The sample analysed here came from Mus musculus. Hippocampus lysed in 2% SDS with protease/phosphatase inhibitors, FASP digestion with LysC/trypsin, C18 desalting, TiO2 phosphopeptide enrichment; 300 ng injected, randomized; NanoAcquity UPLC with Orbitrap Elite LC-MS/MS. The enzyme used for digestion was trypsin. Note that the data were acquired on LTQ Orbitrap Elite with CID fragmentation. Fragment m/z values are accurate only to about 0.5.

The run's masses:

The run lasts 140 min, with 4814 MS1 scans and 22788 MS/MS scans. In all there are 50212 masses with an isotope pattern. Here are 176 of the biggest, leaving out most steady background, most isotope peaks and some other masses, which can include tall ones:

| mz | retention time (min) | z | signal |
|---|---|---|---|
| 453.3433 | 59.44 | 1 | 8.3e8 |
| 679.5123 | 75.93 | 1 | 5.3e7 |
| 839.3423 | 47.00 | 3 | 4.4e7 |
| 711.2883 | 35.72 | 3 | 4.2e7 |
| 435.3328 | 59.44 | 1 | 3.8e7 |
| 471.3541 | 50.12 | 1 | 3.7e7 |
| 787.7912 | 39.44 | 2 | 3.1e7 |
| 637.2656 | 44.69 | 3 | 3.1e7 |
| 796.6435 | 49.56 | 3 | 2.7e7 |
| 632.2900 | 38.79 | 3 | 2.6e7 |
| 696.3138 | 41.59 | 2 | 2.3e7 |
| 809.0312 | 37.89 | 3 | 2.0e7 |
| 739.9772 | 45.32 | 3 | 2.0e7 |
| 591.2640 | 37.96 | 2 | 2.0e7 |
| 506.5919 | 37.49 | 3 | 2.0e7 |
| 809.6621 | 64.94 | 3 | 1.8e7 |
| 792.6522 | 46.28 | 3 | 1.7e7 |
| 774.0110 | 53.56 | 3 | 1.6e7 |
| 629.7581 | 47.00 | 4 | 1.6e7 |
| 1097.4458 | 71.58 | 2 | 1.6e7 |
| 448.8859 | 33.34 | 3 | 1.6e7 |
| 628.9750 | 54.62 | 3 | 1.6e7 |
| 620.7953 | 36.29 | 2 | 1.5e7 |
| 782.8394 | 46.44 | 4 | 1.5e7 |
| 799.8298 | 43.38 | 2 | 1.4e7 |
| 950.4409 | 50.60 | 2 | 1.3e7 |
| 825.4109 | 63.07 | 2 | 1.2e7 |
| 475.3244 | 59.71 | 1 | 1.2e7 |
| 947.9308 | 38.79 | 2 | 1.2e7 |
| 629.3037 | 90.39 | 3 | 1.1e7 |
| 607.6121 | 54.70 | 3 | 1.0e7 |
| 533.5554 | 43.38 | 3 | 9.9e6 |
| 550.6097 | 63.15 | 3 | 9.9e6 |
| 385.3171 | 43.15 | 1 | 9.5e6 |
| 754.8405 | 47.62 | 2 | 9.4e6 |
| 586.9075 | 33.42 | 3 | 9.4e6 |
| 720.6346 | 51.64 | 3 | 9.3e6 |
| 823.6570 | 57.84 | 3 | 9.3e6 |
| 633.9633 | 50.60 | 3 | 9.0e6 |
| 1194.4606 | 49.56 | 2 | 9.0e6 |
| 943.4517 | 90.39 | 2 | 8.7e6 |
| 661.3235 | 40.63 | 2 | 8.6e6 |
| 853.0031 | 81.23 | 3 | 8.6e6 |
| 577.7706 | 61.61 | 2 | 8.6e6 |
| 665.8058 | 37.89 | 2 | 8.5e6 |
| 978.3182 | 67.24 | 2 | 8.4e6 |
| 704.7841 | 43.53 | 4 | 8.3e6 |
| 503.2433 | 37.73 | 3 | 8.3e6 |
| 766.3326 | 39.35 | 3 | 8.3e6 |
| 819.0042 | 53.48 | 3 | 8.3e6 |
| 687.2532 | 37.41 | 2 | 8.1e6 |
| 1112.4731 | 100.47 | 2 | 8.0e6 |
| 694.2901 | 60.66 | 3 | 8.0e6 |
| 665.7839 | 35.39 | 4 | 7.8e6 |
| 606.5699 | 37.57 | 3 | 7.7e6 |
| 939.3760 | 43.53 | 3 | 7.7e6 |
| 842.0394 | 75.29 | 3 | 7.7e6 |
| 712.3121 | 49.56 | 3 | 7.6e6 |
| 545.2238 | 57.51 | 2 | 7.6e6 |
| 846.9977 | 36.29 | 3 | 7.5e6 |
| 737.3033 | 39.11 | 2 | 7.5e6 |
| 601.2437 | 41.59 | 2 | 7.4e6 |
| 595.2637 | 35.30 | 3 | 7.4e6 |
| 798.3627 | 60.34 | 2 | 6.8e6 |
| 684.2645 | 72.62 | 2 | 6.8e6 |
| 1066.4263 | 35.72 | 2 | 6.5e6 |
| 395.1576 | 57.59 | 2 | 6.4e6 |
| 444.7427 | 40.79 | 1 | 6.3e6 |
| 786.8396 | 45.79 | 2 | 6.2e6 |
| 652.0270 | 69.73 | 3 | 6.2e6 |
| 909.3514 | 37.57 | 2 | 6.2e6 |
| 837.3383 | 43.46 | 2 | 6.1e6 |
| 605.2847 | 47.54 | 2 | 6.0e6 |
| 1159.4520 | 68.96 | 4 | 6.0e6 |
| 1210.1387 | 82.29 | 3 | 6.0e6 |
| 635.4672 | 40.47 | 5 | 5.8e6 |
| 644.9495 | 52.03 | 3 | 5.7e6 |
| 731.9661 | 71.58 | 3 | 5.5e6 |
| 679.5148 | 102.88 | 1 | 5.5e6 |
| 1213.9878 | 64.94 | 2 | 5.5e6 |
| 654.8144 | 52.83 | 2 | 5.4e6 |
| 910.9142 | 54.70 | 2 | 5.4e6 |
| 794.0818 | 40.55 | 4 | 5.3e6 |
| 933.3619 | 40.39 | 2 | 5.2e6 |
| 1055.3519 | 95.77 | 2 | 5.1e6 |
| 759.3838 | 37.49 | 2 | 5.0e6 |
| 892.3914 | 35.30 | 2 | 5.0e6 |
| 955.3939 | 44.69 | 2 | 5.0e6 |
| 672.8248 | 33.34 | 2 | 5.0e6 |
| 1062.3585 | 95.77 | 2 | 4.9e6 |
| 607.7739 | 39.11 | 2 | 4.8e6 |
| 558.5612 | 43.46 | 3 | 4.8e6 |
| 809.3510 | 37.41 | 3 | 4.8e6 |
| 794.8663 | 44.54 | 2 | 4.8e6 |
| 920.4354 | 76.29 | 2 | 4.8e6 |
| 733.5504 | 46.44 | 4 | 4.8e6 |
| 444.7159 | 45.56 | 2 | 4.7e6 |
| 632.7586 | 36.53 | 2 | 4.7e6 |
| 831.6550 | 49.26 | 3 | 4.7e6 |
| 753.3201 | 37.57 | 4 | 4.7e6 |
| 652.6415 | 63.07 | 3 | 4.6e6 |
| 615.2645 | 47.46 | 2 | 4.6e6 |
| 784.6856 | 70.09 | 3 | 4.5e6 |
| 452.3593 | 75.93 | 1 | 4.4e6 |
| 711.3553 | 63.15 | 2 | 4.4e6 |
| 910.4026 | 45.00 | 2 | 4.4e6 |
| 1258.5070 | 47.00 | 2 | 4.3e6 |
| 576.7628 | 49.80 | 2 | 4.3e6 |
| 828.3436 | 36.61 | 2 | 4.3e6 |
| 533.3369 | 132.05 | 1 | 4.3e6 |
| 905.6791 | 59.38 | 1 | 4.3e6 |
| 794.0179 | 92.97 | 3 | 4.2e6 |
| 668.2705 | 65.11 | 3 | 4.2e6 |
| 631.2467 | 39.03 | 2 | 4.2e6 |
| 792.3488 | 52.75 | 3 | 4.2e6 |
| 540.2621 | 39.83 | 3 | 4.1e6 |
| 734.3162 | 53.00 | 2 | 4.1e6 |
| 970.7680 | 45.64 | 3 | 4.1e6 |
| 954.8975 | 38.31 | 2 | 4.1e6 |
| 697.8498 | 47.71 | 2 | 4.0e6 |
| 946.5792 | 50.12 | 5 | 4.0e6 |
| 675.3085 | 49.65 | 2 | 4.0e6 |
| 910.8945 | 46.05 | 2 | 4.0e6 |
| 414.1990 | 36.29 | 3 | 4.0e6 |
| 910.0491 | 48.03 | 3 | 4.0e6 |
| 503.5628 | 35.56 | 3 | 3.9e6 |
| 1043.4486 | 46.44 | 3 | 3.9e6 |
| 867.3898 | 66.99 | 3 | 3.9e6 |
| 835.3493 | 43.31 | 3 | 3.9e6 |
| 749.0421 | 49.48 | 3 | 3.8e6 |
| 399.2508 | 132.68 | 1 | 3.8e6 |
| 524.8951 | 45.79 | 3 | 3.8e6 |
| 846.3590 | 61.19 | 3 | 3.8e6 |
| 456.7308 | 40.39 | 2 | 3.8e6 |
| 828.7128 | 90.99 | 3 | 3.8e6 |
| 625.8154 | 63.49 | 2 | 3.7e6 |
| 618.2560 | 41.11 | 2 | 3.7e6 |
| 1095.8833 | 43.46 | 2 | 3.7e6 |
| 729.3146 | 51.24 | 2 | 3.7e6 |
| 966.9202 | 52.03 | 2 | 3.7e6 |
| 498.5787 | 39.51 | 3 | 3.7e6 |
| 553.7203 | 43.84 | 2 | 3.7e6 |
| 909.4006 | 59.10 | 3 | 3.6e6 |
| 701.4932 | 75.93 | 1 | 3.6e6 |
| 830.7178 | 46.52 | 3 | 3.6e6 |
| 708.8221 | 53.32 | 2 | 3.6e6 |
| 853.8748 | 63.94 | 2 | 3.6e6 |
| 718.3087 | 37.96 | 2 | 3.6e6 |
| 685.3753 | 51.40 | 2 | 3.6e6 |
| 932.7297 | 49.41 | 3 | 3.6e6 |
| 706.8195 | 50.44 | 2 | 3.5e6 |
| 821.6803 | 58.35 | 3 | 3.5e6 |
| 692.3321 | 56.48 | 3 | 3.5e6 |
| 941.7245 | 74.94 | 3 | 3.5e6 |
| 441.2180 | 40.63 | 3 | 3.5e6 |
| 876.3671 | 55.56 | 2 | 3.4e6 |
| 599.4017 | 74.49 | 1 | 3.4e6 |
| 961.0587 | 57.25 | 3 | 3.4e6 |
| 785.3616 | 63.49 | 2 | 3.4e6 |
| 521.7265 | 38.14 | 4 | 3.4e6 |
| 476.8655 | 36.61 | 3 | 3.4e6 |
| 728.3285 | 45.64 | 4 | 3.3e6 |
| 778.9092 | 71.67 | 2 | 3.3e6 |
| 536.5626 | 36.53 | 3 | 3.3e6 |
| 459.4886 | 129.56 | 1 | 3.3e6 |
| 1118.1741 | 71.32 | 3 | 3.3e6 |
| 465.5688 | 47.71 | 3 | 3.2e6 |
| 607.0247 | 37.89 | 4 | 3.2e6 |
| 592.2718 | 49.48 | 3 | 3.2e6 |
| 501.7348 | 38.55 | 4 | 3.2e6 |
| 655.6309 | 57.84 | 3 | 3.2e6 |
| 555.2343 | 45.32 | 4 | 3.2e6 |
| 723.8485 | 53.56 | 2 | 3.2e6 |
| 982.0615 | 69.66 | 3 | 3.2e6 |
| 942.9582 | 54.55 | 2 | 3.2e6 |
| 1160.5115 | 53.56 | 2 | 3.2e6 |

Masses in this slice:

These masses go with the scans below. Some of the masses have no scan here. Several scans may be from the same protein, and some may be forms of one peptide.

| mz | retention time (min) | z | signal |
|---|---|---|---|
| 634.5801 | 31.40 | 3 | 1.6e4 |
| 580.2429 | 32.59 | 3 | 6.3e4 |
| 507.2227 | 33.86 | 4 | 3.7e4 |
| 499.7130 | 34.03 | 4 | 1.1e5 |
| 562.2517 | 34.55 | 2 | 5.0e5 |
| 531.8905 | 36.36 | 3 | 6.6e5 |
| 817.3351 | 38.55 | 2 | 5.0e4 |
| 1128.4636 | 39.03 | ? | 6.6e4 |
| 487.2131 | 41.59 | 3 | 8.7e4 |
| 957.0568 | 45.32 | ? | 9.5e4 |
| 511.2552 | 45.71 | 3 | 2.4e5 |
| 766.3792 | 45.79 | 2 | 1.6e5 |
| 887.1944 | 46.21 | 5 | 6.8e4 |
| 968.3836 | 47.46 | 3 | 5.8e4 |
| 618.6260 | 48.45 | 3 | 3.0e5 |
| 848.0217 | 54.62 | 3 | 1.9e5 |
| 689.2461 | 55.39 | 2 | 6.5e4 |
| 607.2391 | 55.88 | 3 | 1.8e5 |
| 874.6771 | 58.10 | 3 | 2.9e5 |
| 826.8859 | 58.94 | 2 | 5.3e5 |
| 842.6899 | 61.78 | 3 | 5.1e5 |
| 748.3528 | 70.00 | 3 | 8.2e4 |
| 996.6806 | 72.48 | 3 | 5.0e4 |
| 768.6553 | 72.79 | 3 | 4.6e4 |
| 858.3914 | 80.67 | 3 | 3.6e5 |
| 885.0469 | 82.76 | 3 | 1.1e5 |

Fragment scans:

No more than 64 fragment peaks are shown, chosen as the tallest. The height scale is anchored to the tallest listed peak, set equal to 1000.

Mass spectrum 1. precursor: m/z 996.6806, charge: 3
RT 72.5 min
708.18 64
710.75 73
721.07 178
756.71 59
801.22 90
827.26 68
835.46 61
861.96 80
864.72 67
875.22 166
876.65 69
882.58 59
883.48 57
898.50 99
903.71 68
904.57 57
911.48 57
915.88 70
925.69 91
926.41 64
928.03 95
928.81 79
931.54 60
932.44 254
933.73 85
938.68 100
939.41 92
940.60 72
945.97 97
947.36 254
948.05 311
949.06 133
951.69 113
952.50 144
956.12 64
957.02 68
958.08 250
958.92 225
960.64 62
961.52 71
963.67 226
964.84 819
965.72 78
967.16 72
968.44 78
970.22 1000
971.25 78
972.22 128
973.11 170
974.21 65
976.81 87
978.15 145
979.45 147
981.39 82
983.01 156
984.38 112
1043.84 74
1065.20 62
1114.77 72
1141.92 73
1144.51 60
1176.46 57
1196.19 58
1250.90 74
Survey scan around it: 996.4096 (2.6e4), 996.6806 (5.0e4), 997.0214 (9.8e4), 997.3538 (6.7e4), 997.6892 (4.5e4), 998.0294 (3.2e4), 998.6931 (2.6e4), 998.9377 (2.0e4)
Possible sequences: unidentified

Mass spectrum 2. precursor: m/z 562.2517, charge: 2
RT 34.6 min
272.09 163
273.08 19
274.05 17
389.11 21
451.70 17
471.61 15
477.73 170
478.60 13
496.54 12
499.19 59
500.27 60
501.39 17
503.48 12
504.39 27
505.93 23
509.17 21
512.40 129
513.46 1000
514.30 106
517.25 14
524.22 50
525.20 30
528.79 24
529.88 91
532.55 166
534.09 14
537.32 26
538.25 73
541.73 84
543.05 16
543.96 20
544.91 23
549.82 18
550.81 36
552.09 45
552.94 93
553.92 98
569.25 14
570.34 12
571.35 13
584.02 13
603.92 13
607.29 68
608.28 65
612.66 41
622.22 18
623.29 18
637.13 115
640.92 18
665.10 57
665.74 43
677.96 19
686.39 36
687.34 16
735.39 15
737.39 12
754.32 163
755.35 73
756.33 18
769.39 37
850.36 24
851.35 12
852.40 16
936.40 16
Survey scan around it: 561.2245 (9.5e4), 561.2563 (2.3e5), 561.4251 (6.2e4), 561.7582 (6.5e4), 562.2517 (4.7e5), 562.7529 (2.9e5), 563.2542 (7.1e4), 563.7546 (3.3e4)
Possible sequences:
#1 LC[+57.0215]DKPAS[+79.9663]PR (likely)
Marked peaks: y2 (272.09), y5 (607.29), y7 (850.36), y8++ (505.93), b3 (389.11), y5-H3PO4 (509.17), y6-H3PO4 (637.13), b4-H2O (499.19), b4-NH3 (500.27), b7-H3PO4 (754.32), prec-H3PO4++ (513.46), b4-NH3 M+1 (501.39), b7-H3PO4 M+1 (755.35)

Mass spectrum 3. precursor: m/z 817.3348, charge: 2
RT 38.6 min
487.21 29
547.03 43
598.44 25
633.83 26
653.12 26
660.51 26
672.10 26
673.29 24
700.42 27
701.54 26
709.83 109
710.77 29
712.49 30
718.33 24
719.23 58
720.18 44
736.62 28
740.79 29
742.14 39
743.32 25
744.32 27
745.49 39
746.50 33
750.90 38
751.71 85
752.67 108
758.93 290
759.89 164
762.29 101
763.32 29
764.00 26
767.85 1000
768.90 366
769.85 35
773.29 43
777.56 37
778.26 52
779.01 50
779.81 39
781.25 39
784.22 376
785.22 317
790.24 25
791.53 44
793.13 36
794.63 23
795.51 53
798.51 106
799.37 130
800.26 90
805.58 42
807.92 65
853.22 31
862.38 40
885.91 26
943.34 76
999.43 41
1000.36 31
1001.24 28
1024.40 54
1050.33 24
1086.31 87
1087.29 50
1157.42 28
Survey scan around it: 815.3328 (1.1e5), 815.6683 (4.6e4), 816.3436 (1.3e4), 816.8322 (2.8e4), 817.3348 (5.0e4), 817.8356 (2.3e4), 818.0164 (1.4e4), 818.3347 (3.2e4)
Possible sequences:
#1 VDC[+57.0215]TASGAENS[+79.9663]GSLGK with an M+1 precursor (toss-up)
#2 VDC[+57.0215]TASGAENSGS[+79.9663]LGK with an M+1 precursor (long shot)
Marked peaks, taking the likeliest candidate: y10 (999.43), y11 (1086.31), y12 (1157.42), y14++ (709.83), b8 (762.29), y8-H3PO4 (773.29), b8-H2O (744.32), prec-H3PO4++ (767.85), b8 M+1 (763.32), y10 M+1 (1000.36), y11 M+1 (1087.29)

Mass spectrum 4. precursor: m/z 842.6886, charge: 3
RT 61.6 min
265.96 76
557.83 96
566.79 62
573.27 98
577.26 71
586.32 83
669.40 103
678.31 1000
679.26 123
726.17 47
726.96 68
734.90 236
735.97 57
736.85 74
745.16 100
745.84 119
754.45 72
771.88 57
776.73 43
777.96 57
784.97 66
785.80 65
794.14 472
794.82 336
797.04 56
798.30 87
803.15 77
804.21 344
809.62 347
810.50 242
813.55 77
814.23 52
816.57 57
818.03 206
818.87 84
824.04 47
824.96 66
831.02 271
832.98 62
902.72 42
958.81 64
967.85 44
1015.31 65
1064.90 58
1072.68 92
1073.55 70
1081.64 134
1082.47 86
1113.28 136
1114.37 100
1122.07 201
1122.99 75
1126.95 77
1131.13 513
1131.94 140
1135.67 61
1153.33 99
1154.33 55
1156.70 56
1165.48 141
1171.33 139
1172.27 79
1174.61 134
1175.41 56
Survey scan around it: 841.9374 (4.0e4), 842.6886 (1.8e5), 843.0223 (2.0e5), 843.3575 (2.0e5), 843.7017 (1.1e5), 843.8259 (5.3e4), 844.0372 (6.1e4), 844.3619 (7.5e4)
Possible sequences:
#1 T[+79.9663]LSQSSESGTLPSGPPGHTMEVSC[+57.0215] (long shot)
#2 TLSQS[+79.9663]SESGTLPSGPPGHTMEVSC[+57.0215] (long shot)
#3 TLS[+79.9663]QSSESGTLPSGPPGHTMEVSC[+57.0215] (long shot)
#4 TLSQSS[+79.9663]ESGTLPSGPPGHTMEVSC[+57.0215] (long shot)
Marked peaks, taking the likeliest candidate: y2 (265.96), y6 (726.17), y10++ (557.83), y14++ (734.90), b16++ (804.21), b21++ (1081.64), b22++ (1131.13), b23++ (1174.61), b16-H2O++ (794.82), b20-H3PO4++ (967.85), b22-H2O++ (1122.07), b23-H2O++ (1165.48), b13-H2O++ or y13-H2O++ (669.40), y13++ or b13++ (678.31), b11-H2O or y11-H2O (1153.33), y11 or b11 (1171.33), prec-H3PO4+++ (809.62)

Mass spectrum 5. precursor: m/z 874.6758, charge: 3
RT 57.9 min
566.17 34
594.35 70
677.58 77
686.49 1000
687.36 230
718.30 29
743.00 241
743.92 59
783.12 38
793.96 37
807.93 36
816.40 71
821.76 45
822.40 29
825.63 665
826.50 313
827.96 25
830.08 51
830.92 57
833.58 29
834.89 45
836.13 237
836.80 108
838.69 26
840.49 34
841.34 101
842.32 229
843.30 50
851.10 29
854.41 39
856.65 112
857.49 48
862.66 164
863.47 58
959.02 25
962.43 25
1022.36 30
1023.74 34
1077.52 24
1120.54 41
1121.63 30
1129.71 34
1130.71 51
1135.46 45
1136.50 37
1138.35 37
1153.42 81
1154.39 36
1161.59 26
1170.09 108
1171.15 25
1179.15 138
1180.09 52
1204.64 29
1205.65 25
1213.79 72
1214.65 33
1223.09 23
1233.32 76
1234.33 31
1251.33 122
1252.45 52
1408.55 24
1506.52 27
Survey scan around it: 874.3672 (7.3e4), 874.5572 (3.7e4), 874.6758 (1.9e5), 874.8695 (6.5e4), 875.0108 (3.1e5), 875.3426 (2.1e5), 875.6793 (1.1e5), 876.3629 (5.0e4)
Possible sequences:
#1 TLSQS[+79.9663]S[+79.9663]ESGTLPSGPPGHTM[+15.9949]EVSC[+57.0215] (long shot)
#2 TLSQS[+79.9663]SES[+79.9663]GTLPSGPPGHTM[+15.9949]EVSC[+57.0215] (long shot)
#3 TLSQSS[+79.9663]ES[+79.9663]GTLPSGPPGHTM[+15.9949]EVSC[+57.0215] (long shot)
#4 TLS[+79.9663]QSS[+79.9663]ESGTLPSGPPGHTM[+15.9949]EVSC[+57.0215] (long shot)
Marked peaks, taking the likeliest candidate: y13++ (686.49), y14++ (743.00), y22++ (1204.64), b10 (1138.35), b11 (1251.33), b13++ (718.30), b22++ (1179.15), y17-H2O++ (856.65), b11-H3PO4 (1153.42), b22-H2O++ (1170.09), prec-H3PO4+++ (842.32), b11-H3PO4 M+1 (1154.39), b11 M+1 (1252.45)

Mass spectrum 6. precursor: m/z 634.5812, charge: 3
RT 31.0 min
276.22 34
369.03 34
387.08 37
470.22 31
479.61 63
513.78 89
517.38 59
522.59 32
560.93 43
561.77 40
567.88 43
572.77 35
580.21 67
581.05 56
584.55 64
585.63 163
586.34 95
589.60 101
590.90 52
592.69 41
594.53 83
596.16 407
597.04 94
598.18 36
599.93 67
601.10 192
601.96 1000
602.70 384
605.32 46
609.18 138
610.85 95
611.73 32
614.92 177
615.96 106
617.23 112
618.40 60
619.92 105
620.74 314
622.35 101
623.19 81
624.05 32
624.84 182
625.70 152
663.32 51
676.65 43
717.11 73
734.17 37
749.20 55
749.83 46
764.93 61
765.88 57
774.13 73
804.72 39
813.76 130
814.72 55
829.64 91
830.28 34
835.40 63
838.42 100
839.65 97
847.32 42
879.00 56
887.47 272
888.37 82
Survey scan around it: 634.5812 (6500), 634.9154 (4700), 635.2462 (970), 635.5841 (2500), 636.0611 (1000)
Possible sequences:
#1 KPEDSERDS[+79.9663]DEEEEK (likely)
#2 KPEDS[+79.9663]ERDSDEEEEK (long shot)
Marked peaks, taking the likeliest candidate: y2 (276.22), y5 (663.32), y9++ (609.18), y14++ (887.47), b4 (470.22), b13++ (813.76), y7-H3PO4 (847.32), b9-H3PO4++ (513.78), b13-H3PO4++ (764.93), b14-H3PO4++ or y13-H2O++ (829.64), prec-H3PO4+++ (601.96)

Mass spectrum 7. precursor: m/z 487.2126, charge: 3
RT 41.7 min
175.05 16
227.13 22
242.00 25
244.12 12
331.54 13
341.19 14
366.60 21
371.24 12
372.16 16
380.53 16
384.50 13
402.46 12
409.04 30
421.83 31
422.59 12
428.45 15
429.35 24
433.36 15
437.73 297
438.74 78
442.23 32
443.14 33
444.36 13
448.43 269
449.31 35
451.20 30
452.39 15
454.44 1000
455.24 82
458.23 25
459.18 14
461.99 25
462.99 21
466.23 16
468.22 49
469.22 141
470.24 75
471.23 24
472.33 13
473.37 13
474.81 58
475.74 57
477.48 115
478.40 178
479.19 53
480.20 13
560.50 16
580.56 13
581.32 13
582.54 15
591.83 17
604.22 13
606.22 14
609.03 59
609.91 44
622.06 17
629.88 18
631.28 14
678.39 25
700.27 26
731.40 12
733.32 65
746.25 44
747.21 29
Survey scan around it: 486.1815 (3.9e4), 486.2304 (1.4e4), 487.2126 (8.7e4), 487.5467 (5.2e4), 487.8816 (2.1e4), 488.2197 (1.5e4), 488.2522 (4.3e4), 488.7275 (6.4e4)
Possible sequences:
#1 NKGPS[+79.9663]PVSS[+79.9663]EGIK (toss-up)
#2 NKGPS[+79.9663]PVS[+79.9663]SEGIK (toss-up)
Marked peaks, taking the likeliest candidate: y6 (700.27), y8++ (448.43), prec-H3PO4+++ (454.44)

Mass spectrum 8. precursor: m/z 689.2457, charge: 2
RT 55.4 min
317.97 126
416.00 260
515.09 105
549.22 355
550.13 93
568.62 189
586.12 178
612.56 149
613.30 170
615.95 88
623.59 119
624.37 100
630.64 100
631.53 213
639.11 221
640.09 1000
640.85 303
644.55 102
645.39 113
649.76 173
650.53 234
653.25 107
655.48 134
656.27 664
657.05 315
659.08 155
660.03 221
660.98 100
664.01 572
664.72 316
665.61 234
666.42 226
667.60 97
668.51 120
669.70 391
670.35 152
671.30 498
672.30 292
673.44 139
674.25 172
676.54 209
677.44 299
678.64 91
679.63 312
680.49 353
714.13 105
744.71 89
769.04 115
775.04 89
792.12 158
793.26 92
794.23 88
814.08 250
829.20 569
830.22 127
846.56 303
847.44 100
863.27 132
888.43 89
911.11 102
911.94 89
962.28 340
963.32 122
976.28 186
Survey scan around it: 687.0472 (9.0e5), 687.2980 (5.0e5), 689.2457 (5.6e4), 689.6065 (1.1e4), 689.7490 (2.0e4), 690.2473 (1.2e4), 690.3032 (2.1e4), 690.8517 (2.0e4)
Possible sequences:
#1 SENAFDQAVDS[+79.9663]D (near certain)
Marked peaks: y3 (416.00), y4 (515.09), y5 (586.12), y6 (714.13), y7 (829.20), y8 (976.28), b5 (549.22), b6 (664.01), b7 (792.12), b8 (863.27), b9 (962.28), y3-H3PO4 (317.97), prec-H3PO4++ (640.09), prec-H2O++ (680.49), b5 M+1 (550.13), b7 M+1 (793.26), y7 M+1 (830.22), b9 M+1 (963.32)

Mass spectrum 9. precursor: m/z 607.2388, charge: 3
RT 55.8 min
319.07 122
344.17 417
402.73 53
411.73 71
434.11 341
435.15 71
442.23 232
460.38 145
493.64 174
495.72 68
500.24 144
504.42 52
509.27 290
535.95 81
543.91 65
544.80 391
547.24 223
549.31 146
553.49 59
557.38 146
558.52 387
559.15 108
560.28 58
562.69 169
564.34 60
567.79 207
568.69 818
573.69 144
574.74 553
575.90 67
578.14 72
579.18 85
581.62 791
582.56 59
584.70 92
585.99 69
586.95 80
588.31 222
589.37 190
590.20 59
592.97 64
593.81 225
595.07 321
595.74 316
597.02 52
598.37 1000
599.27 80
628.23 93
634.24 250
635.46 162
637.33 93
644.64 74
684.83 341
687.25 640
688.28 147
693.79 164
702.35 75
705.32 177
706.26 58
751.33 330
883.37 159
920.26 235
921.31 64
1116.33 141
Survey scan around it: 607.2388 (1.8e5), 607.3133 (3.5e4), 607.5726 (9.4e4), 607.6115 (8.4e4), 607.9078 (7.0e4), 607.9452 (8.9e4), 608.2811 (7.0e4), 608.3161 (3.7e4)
Possible sequences:
#1 S[+79.9663]RTASLT[+79.9663]S[+79.9663]AASIDGSR (long shot)
#2 SRT[+79.9663]ASLT[+79.9663]S[+79.9663]AASIDGSR (long shot)
#3 S[+79.9663]RTAS[+79.9663]LTS[+79.9663]AASIDGSR (long shot)
#4 SRTAS[+79.9663]LT[+79.9663]S[+79.9663]AASIDGSR (long shot)
Marked peaks, taking the likeliest candidate: y3 (319.07), y4 (434.11), y5 (547.24), y6 (634.24), y7 (705.32), y10++ (562.69), b9++ (558.52), b10++ (593.81), b11++ (637.33), b12++ (693.79), b13++ (751.33), b6-H3PO4 (598.37), b9-H3PO4++ (509.27), b9-H2O++ (549.31), b10-H3PO4++ (544.80), b10-H2O++ (584.70), b11-H3PO4++ (588.31), b11-H2O++ (628.23), b12-H3PO4++ (644.64), b12-H2O++ (684.83), b13-H3PO4++ (702.35), prec-H3PO4+++ (574.74), y4 M+1 (435.15), b6-H3PO4 M+1 (599.27), y7 M+1 (706.26)

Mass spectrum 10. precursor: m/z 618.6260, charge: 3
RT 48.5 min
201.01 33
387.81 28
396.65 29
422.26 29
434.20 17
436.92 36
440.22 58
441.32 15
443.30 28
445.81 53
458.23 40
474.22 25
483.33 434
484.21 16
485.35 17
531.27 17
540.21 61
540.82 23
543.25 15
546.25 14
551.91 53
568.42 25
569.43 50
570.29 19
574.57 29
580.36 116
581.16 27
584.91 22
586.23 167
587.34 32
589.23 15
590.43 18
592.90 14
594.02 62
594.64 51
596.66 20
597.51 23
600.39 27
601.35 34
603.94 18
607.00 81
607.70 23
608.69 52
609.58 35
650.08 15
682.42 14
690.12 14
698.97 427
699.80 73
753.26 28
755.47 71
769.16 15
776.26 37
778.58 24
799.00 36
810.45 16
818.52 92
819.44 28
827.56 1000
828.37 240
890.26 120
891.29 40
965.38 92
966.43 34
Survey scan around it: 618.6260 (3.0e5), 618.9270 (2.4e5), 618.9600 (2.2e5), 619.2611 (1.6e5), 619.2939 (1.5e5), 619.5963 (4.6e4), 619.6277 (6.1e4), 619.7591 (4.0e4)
Possible sequences:
#1 SIGSLPEREPS[+79.9663]ASTSQK (toss-up)
#2 SIGSLPEREPSASTS[+79.9663]QK (long shot)
#3 SIGSLPEREPSAST[+79.9663]SQK (long shot)
#4 SIGSLPEREPSAS[+79.9663]TSQK (long shot)
Marked peaks, taking the likeliest candidate: y8++ (443.30), y12++ (698.97), y13++ (755.47), y14++ (799.00), y15++ (827.56), b2 (201.01), b5 (458.23), y11-H3PO4++ (601.35), y15-H3PO4++ (778.58), y15-H2O++ (818.52), b5-H2O (440.22), b11-H3PO4++ (568.42), b5-H2O M+1 (441.32)

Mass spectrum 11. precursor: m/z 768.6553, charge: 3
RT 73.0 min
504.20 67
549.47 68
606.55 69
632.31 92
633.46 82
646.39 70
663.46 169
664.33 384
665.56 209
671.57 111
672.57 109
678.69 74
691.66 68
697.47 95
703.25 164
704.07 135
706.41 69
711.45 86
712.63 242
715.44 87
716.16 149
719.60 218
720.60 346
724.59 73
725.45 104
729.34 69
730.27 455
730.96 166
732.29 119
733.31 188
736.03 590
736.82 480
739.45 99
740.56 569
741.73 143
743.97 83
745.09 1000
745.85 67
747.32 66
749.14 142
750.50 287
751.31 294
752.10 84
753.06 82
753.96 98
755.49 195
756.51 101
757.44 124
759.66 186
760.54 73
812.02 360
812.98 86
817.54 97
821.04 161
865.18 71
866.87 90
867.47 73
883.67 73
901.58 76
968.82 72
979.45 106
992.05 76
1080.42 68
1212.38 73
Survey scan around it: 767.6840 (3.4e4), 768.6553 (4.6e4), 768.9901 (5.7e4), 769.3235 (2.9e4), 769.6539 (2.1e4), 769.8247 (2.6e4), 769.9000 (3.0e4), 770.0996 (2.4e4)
Possible sequences:
#1 VENGS[+79.9663]LC[+57.0215]DQEIDSIC[+57.0215]SIER (very likely)
Marked peaks: y4 (504.20), y5 (664.33), y8 (979.45), y12++ (733.31), b10 (1212.38), b11++ (663.46), b12++ (720.60), b14++ (821.04), y5-H2O (646.39), b13-H3PO4++ (715.44), b13-H2O++ (755.49), b14-H2O++ (812.02), b17-H2O++ (992.05), prec-H3PO4+++ (736.03)

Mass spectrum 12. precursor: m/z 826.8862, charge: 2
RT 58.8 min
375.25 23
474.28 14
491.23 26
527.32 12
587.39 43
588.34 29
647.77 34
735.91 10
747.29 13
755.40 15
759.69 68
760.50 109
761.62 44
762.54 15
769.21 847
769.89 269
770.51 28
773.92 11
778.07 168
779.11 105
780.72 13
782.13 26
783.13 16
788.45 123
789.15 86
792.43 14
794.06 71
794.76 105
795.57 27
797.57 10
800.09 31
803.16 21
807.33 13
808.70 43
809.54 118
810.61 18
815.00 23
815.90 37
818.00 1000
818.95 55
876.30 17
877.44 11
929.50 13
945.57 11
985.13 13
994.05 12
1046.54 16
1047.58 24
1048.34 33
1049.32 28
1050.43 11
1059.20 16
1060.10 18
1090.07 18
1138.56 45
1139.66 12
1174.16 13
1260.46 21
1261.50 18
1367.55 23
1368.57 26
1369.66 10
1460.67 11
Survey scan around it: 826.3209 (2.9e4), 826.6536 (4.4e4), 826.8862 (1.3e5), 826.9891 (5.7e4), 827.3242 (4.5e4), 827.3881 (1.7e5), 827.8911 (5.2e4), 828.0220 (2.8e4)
Possible sequences:
#1 ERPGS[+79.9663]TGEGDLVSLR (likely)
#2 ERPGST[+79.9663]GEGDLVSLR (long shot)
Marked peaks, taking the likeliest candidate: y3 (375.25), y5 (587.39), y13 (1367.55), b10-H2O (1048.34), b12-H2O (1260.46), prec-H3PO4++ (778.07), prec-H2O++ (818.00)

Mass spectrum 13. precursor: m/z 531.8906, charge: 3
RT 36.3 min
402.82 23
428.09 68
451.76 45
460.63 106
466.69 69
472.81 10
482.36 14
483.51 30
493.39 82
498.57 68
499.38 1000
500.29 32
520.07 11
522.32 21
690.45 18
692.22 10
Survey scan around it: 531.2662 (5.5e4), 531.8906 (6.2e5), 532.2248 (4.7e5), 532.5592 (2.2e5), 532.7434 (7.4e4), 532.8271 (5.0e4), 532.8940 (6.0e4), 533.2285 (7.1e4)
Possible sequences:
#1 VDGPRS[+79.9663]PSYGRS[+79.9663]R (toss-up)
#2 VDGPRS[+79.9663]PS[+79.9663]YGRSR (long shot)
#3 VDGPRS[+79.9663]PSY[+79.9663]GRSR (long shot)
Marked peaks, taking the likeliest candidate: y7++ (451.76), y11+++ (460.63), y7-H3PO4++ (402.82), prec-H3PO4+++ (499.38)

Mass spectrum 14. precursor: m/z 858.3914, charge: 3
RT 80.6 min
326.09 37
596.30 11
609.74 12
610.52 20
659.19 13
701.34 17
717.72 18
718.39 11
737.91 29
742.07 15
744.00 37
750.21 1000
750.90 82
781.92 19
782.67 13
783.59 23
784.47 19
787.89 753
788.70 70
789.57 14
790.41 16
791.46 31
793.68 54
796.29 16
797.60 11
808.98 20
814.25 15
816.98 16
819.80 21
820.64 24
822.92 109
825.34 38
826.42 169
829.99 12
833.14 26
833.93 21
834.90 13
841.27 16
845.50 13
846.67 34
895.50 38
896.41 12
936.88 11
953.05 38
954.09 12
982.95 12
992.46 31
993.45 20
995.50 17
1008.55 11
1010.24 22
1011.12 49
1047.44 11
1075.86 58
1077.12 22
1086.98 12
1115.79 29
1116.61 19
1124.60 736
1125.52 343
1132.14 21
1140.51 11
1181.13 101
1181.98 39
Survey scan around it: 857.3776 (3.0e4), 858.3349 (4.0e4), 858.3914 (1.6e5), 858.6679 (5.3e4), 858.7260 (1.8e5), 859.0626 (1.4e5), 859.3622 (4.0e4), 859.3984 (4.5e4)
Possible sequences:
#1 LVLPMDDSEPALNSLDDTRHS[+79.9663]PA (toss-up)
#2 LVLPMDDS[+79.9663]EPALNSLDDTRHSPA (long shot)
#3 LVLPMDDSEPALNS[+79.9663]LDDTRHSPA (long shot)
Marked peaks, taking the likeliest candidate: y16++ (895.50), y17++ (953.05), y20++ (1124.60), y20+++ (750.21), y21++ (1181.13), y21-H3PO4++ (1132.14), b22-H2O+++ (822.92)

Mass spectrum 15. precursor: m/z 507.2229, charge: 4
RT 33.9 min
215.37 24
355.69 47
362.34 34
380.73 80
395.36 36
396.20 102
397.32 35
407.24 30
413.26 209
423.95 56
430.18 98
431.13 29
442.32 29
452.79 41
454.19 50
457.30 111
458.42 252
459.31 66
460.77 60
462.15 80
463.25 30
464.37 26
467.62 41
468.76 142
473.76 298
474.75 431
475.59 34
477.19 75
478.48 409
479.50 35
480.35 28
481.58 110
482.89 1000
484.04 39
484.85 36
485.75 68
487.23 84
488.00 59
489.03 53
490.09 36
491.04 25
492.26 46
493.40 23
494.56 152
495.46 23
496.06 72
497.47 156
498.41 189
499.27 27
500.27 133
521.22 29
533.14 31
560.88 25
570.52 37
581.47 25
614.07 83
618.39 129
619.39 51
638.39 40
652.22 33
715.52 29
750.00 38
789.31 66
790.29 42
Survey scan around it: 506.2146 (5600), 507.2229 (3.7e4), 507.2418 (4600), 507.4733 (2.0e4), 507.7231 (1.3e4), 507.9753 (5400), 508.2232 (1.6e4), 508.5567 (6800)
Possible sequences:
#1 DAPRPDHPPHDGHS[+79.9663]PASR (very likely)
Marked peaks: y4 (430.18), y7++ (396.20), y13+++ (497.47), y16+++ (614.07), b6 (652.22), b7 (789.31), b11++ (618.39), b14-H3PO4++ (750.00), y4-NH3 or y11+++ (413.26), prec-H3PO4++++ (482.89), y4 M+1 (431.13), b7 M+1 (790.29)

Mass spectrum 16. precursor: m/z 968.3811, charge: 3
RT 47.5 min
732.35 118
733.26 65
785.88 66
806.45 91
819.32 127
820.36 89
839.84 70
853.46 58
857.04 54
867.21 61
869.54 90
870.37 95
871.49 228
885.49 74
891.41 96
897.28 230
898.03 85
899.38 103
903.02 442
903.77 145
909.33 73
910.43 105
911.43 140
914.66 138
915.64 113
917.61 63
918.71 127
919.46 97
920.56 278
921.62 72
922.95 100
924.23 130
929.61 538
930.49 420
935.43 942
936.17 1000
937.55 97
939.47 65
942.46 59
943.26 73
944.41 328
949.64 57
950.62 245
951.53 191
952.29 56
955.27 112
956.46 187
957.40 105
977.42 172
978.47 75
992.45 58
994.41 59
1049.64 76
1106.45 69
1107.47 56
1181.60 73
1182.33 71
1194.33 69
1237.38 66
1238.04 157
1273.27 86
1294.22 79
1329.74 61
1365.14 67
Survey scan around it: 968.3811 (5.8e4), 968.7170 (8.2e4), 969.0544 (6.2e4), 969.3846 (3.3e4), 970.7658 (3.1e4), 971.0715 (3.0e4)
Possible sequences:
#1 S[+79.9663]EAAAPHAAGGGLS[+79.9663]SDEEEGTSSQAEAAR (toss-up)
#2 S[+79.9663]EAAAPHAAGGGLSS[+79.9663]DEEEGTSSQAEAAR (toss-up)
#3 SEAAAPHAAGGGLS[+79.9663]S[+79.9663]DEEEGTSSQAEAAR (long shot)
Marked peaks, taking the likeliest candidate: y7 (732.35), y8 (819.32), y9 (920.56), y10 (977.42), y11 (1106.45), y16++ (867.21), y17++ (924.23), b18++ (899.38), b20++ (992.45), b26++ (1294.22), b27++ (1329.74), b28++ (1365.14), b17-H3PO4++ (785.88), prec-H3PO4+++ (936.17), y7 M+1 (733.26), y9 M+1 (921.62), y10 M+1 (978.47), y11 M+1 (1107.47)

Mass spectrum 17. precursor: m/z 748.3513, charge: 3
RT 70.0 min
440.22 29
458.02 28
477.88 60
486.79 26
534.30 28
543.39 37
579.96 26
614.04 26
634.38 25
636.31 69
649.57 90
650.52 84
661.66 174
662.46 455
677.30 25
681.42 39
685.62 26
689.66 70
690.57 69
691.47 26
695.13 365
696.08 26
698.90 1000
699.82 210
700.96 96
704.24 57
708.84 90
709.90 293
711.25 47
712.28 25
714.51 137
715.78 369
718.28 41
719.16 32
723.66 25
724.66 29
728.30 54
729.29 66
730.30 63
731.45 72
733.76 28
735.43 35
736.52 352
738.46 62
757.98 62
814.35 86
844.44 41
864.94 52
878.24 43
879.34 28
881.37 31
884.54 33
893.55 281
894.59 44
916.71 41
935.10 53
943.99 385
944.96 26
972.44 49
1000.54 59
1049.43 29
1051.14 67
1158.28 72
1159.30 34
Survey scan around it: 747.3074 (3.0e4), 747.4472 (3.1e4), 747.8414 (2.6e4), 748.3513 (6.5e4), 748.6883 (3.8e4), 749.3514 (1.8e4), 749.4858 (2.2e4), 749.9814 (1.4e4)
Possible sequences:
#1 AATITGTLSRIS[+79.9663]LNDDEEEK (near certain)
Marked peaks: y7 (878.24), y9 (1158.28), y10++ (636.31), y11++ (714.51), y13++ (814.35), y14++ (864.94), y15++ (893.55), y16++ (943.99), b8 (729.29), b10 (972.44), y12-H3PO4++ (708.84), b13-H3PO4++ (634.38), prec-H3PO4+++ (715.78), y7 M+1 (879.34), y9 M+1 (1159.30)

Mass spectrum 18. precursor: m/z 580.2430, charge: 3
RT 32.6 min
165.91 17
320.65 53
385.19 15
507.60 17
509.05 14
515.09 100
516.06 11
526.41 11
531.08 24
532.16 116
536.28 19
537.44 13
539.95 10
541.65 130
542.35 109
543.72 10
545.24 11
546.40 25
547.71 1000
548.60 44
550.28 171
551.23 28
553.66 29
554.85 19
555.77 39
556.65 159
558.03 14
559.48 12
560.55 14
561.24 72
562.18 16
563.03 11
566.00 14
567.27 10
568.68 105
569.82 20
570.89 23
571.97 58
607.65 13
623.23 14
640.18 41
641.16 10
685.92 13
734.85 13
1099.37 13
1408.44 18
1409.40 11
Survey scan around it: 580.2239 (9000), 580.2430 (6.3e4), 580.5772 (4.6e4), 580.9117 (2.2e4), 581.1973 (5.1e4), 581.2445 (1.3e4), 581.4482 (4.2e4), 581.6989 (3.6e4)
Possible sequences:
#1 NRS[+79.9663]SDGGSEEPPDRR (toss-up)
#2 NRSS[+79.9663]DGGSEEPPDRR (toss-up)
#3 NRSSDGGS[+79.9663]EEPPDRR (long shot)
Marked peaks, taking the likeliest candidate: b13 (1408.44), y14+++ or b5-H3PO4 (542.35), b10++ or y10++ (550.28), prec-H3PO4+++ (547.71), b13 M+1 (1409.40)

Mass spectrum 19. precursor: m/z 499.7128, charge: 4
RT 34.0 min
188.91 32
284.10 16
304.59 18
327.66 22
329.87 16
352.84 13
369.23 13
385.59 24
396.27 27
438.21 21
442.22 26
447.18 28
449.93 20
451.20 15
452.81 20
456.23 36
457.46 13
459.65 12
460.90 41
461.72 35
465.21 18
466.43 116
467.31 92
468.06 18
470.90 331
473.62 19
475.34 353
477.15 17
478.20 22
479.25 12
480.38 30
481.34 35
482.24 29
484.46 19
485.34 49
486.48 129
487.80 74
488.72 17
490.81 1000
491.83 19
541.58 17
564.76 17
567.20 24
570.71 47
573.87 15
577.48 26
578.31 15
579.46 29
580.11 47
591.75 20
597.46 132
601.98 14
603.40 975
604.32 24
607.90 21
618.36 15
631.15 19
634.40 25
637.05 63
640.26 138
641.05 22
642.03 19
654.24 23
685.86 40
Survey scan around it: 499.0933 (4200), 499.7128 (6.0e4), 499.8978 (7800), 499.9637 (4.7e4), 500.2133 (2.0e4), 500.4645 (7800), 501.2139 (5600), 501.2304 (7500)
Possible sequences:
#1 STANHDSES[+79.9663]PVHSPSAHR (likely)
#2 STANHDS[+79.9663]ESPVHSPSAHR (long shot)
#3 S[+79.9663]TANHDSESPVHSPSAHR (long shot)
Marked peaks, taking the likeliest candidate: y5 (567.20), y6 (654.24), y12++ (685.86), b11++ (603.40), y16-H2O+++ (597.46), b9-H3PO4++ (456.23), prec-H3PO4++++ (475.34)

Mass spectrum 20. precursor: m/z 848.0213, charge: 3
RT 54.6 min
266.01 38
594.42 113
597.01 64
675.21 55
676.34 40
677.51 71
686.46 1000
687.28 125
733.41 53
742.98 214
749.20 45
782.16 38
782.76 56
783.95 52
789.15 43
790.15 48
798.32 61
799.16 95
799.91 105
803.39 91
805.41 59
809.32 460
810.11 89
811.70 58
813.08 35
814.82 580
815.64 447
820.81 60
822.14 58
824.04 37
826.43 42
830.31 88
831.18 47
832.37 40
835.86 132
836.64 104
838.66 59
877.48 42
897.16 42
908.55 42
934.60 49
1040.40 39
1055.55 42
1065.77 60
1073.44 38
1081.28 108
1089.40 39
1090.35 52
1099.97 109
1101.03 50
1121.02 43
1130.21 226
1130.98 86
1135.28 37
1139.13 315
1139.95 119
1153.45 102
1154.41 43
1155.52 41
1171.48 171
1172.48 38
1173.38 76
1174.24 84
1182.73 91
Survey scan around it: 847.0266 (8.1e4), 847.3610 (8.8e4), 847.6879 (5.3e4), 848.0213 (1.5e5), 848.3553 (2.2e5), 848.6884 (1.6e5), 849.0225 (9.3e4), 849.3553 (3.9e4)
Possible sequences:
#1 TLSQS[+79.9663]SESGTLPSGPPGHTM[+15.9949]EVSC[+57.0215] (long shot)
#2 TLSQSSESGT[+79.9663]LPSGPPGHTM[+15.9949]EVSC[+57.0215] (long shot)
#3 TLS[+79.9663]QSSESGTLPSGPPGHTM[+15.9949]EVSC[+57.0215] (long shot)
#4 TLSQSSES[+79.9663]GTLPSGPPGHTM[+15.9949]EVSC[+57.0215] (long shot)
Marked peaks, taking the likeliest candidate: y2 (266.01), y11++ (594.42), y13++ (686.46), y14++ (742.98), y16++ (822.14), y21++ (1121.02), b11 (1171.48), b22++ (1139.13), b23++ (1182.73), b11-H3PO4 (1073.44), b11-H2O (1153.45), b22-H2O++ or y10 (1130.21), b11 M+1 (1172.48)

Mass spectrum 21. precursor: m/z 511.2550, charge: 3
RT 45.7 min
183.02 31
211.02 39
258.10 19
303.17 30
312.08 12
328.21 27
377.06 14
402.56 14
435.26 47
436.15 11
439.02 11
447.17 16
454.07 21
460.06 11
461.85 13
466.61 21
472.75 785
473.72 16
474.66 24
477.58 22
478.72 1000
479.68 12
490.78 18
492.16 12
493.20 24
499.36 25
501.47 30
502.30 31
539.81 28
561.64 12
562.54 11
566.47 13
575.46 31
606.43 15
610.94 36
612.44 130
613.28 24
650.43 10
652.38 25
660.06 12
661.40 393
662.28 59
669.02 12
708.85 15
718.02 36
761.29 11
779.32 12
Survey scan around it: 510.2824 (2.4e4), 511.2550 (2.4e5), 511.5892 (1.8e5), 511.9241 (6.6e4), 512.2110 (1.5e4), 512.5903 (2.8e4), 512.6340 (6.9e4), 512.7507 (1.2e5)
Possible sequences:
#1 PLTAAPVEAS[+79.9663]PDRK (near certain)
Marked peaks: y2 (303.17), y9++ (539.81), y10++ (575.46), y11++ (610.94), y12++ (661.40), y13++ (718.02), b2 (211.02), b5 (454.07), y12-H3PO4++ (612.44), a2 (183.02), prec-H3PO4+++ (478.72)

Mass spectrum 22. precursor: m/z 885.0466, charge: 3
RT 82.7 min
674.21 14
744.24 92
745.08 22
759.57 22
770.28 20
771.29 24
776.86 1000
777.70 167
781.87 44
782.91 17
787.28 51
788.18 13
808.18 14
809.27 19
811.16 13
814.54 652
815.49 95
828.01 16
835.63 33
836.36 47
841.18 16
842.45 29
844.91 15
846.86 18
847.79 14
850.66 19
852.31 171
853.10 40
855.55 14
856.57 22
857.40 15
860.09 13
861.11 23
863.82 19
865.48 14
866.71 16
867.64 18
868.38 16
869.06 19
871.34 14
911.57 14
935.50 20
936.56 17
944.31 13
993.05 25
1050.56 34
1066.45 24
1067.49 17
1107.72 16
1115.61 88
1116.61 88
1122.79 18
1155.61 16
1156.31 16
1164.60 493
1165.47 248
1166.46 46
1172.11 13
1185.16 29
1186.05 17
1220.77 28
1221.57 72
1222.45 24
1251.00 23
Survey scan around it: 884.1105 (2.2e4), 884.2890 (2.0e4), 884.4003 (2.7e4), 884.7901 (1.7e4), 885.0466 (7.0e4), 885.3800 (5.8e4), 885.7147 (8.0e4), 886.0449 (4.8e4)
Possible sequences:
#1 LVLPMDDS[+79.9663]EPALNSLDDTRHS[+79.9663]PA (likely)
#2 LVLPMDDSEPALNS[+79.9663]LDDTRHS[+79.9663]PA (long shot)
#3 LVLPMDDS[+79.9663]EPALNSLDDT[+79.9663]RHSPA (long shot)
#4 LVLPMDDS[+79.9663]EPALNS[+79.9663]LDDTRHSPA (long shot)
Marked peaks, taking the likeliest candidate: y14++ (787.28), y16++ (935.50), y17++ (993.05), y18++ (1050.56), y20++ (1164.60), y20+++ (776.86), y21+++ (814.54), y20-H3PO4++ (1115.61), b21-H3PO4++ (1185.16), y20-H3PO4+++ or y19+++ (744.24)

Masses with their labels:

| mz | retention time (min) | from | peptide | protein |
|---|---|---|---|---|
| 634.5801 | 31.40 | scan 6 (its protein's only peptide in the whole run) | KPEDSERDS[+79.9663]DEEEEK (site uncertain) | Arid4a (rests on one peptide) |
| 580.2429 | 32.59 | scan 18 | NRS[+79.9663]SDGGSEEPPDRR (site uncertain) | Tanc2 |
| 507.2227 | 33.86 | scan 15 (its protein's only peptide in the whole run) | DAPRPDHPPHDGHS[+79.9663]PASR | Wdr33 (rests on one peptide) |
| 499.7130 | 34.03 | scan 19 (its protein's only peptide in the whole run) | STANHDSES[+79.9663]PVHSPSAHR (site uncertain) | Lyst (rests on one peptide) |
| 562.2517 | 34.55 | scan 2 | LC[+57.0215]DKPAS[+79.9663]PR (uncertain) | - |
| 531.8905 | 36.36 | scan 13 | VDGPRS[+79.9663]PSYGRS[+79.9663]R (site uncertain) | Srsf1 |
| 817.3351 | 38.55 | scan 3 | VDC[+57.0215]TASGAENS[+79.9663]GSLGK with an M+1 precursor (only a guess) | Gprin1, if the peptide is right |
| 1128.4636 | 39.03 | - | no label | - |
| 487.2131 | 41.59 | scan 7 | NKGPS[+79.9663]PVSS[+79.9663]EGIK (site uncertain) | Slc12a5 |
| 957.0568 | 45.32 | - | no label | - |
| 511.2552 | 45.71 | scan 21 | PLTAAPVEAS[+79.9663]PDRK | Rab11fip5 |
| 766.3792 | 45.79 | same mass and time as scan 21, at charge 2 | PLTAAPVEAS[+79.9663]PDRK | Rab11fip5 |
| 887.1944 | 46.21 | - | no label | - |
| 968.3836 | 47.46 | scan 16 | S[+79.9663]EAAAPHAAGGGLS[+79.9663]SDEEEGTSSQAEAAR (site uncertain) | Xpc |
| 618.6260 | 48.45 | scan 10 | SIGSLPEREPS[+79.9663]ASTSQK (site uncertain) | Gprin1 |
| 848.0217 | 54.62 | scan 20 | TLSQS[+79.9663]SESGTLPSGPPGHTM[+15.9949]EVSC[+57.0215] (only a guess) | Ndrg2, if the peptide is right |
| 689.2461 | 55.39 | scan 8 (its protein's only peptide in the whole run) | SENAFDQAVDS[+79.9663]D | Entpd3 (rests on one peptide) |
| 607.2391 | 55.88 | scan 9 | S[+79.9663]RTASLT[+79.9663]S[+79.9663]AASIDGSR (only a guess) | Ndrg2, if the peptide is right |
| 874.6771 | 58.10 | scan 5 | TLSQS[+79.9663]S[+79.9663]ESGTLPSGPPGHTM[+15.9949]EVSC[+57.0215] (only a guess) | Ndrg2, if the peptide is right |
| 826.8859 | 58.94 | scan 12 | ERPGS[+79.9663]TGEGDLVSLR (site uncertain) | Gprin1 |
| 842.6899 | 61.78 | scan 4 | T[+79.9663]LSQSSESGTLPSGPPGHTMEVSC[+57.0215] (site uncertain) | Ndrg2 |
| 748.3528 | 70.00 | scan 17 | AATITGTLSRIS[+79.9663]LNDDEEEK | Adgrb3 |
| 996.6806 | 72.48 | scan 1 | no label | - |
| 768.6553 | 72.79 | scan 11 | VENGS[+79.9663]LC[+57.0215]DQEIDSIC[+57.0215]SIER | Pten |
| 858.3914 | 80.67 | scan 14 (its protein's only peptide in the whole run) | LVLPMDDSEPALNSLDDTRHS[+79.9663]PA (site uncertain) | Slc9a6 (rests on one peptide) |
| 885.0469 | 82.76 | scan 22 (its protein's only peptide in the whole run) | LVLPMDDS[+79.9663]EPALNSLDDTRHS[+79.9663]PA (site uncertain) | Slc9a6 (rests on one peptide) |

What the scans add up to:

- Scans 10 and 12: 2 peptides of G protein-regulated inducer of neurite outgrowth 1 (Gprin1, Q3UNH4). These scans cover residues 215-229 and 665-681 of its 932 residues. Scan 3 may belong here too.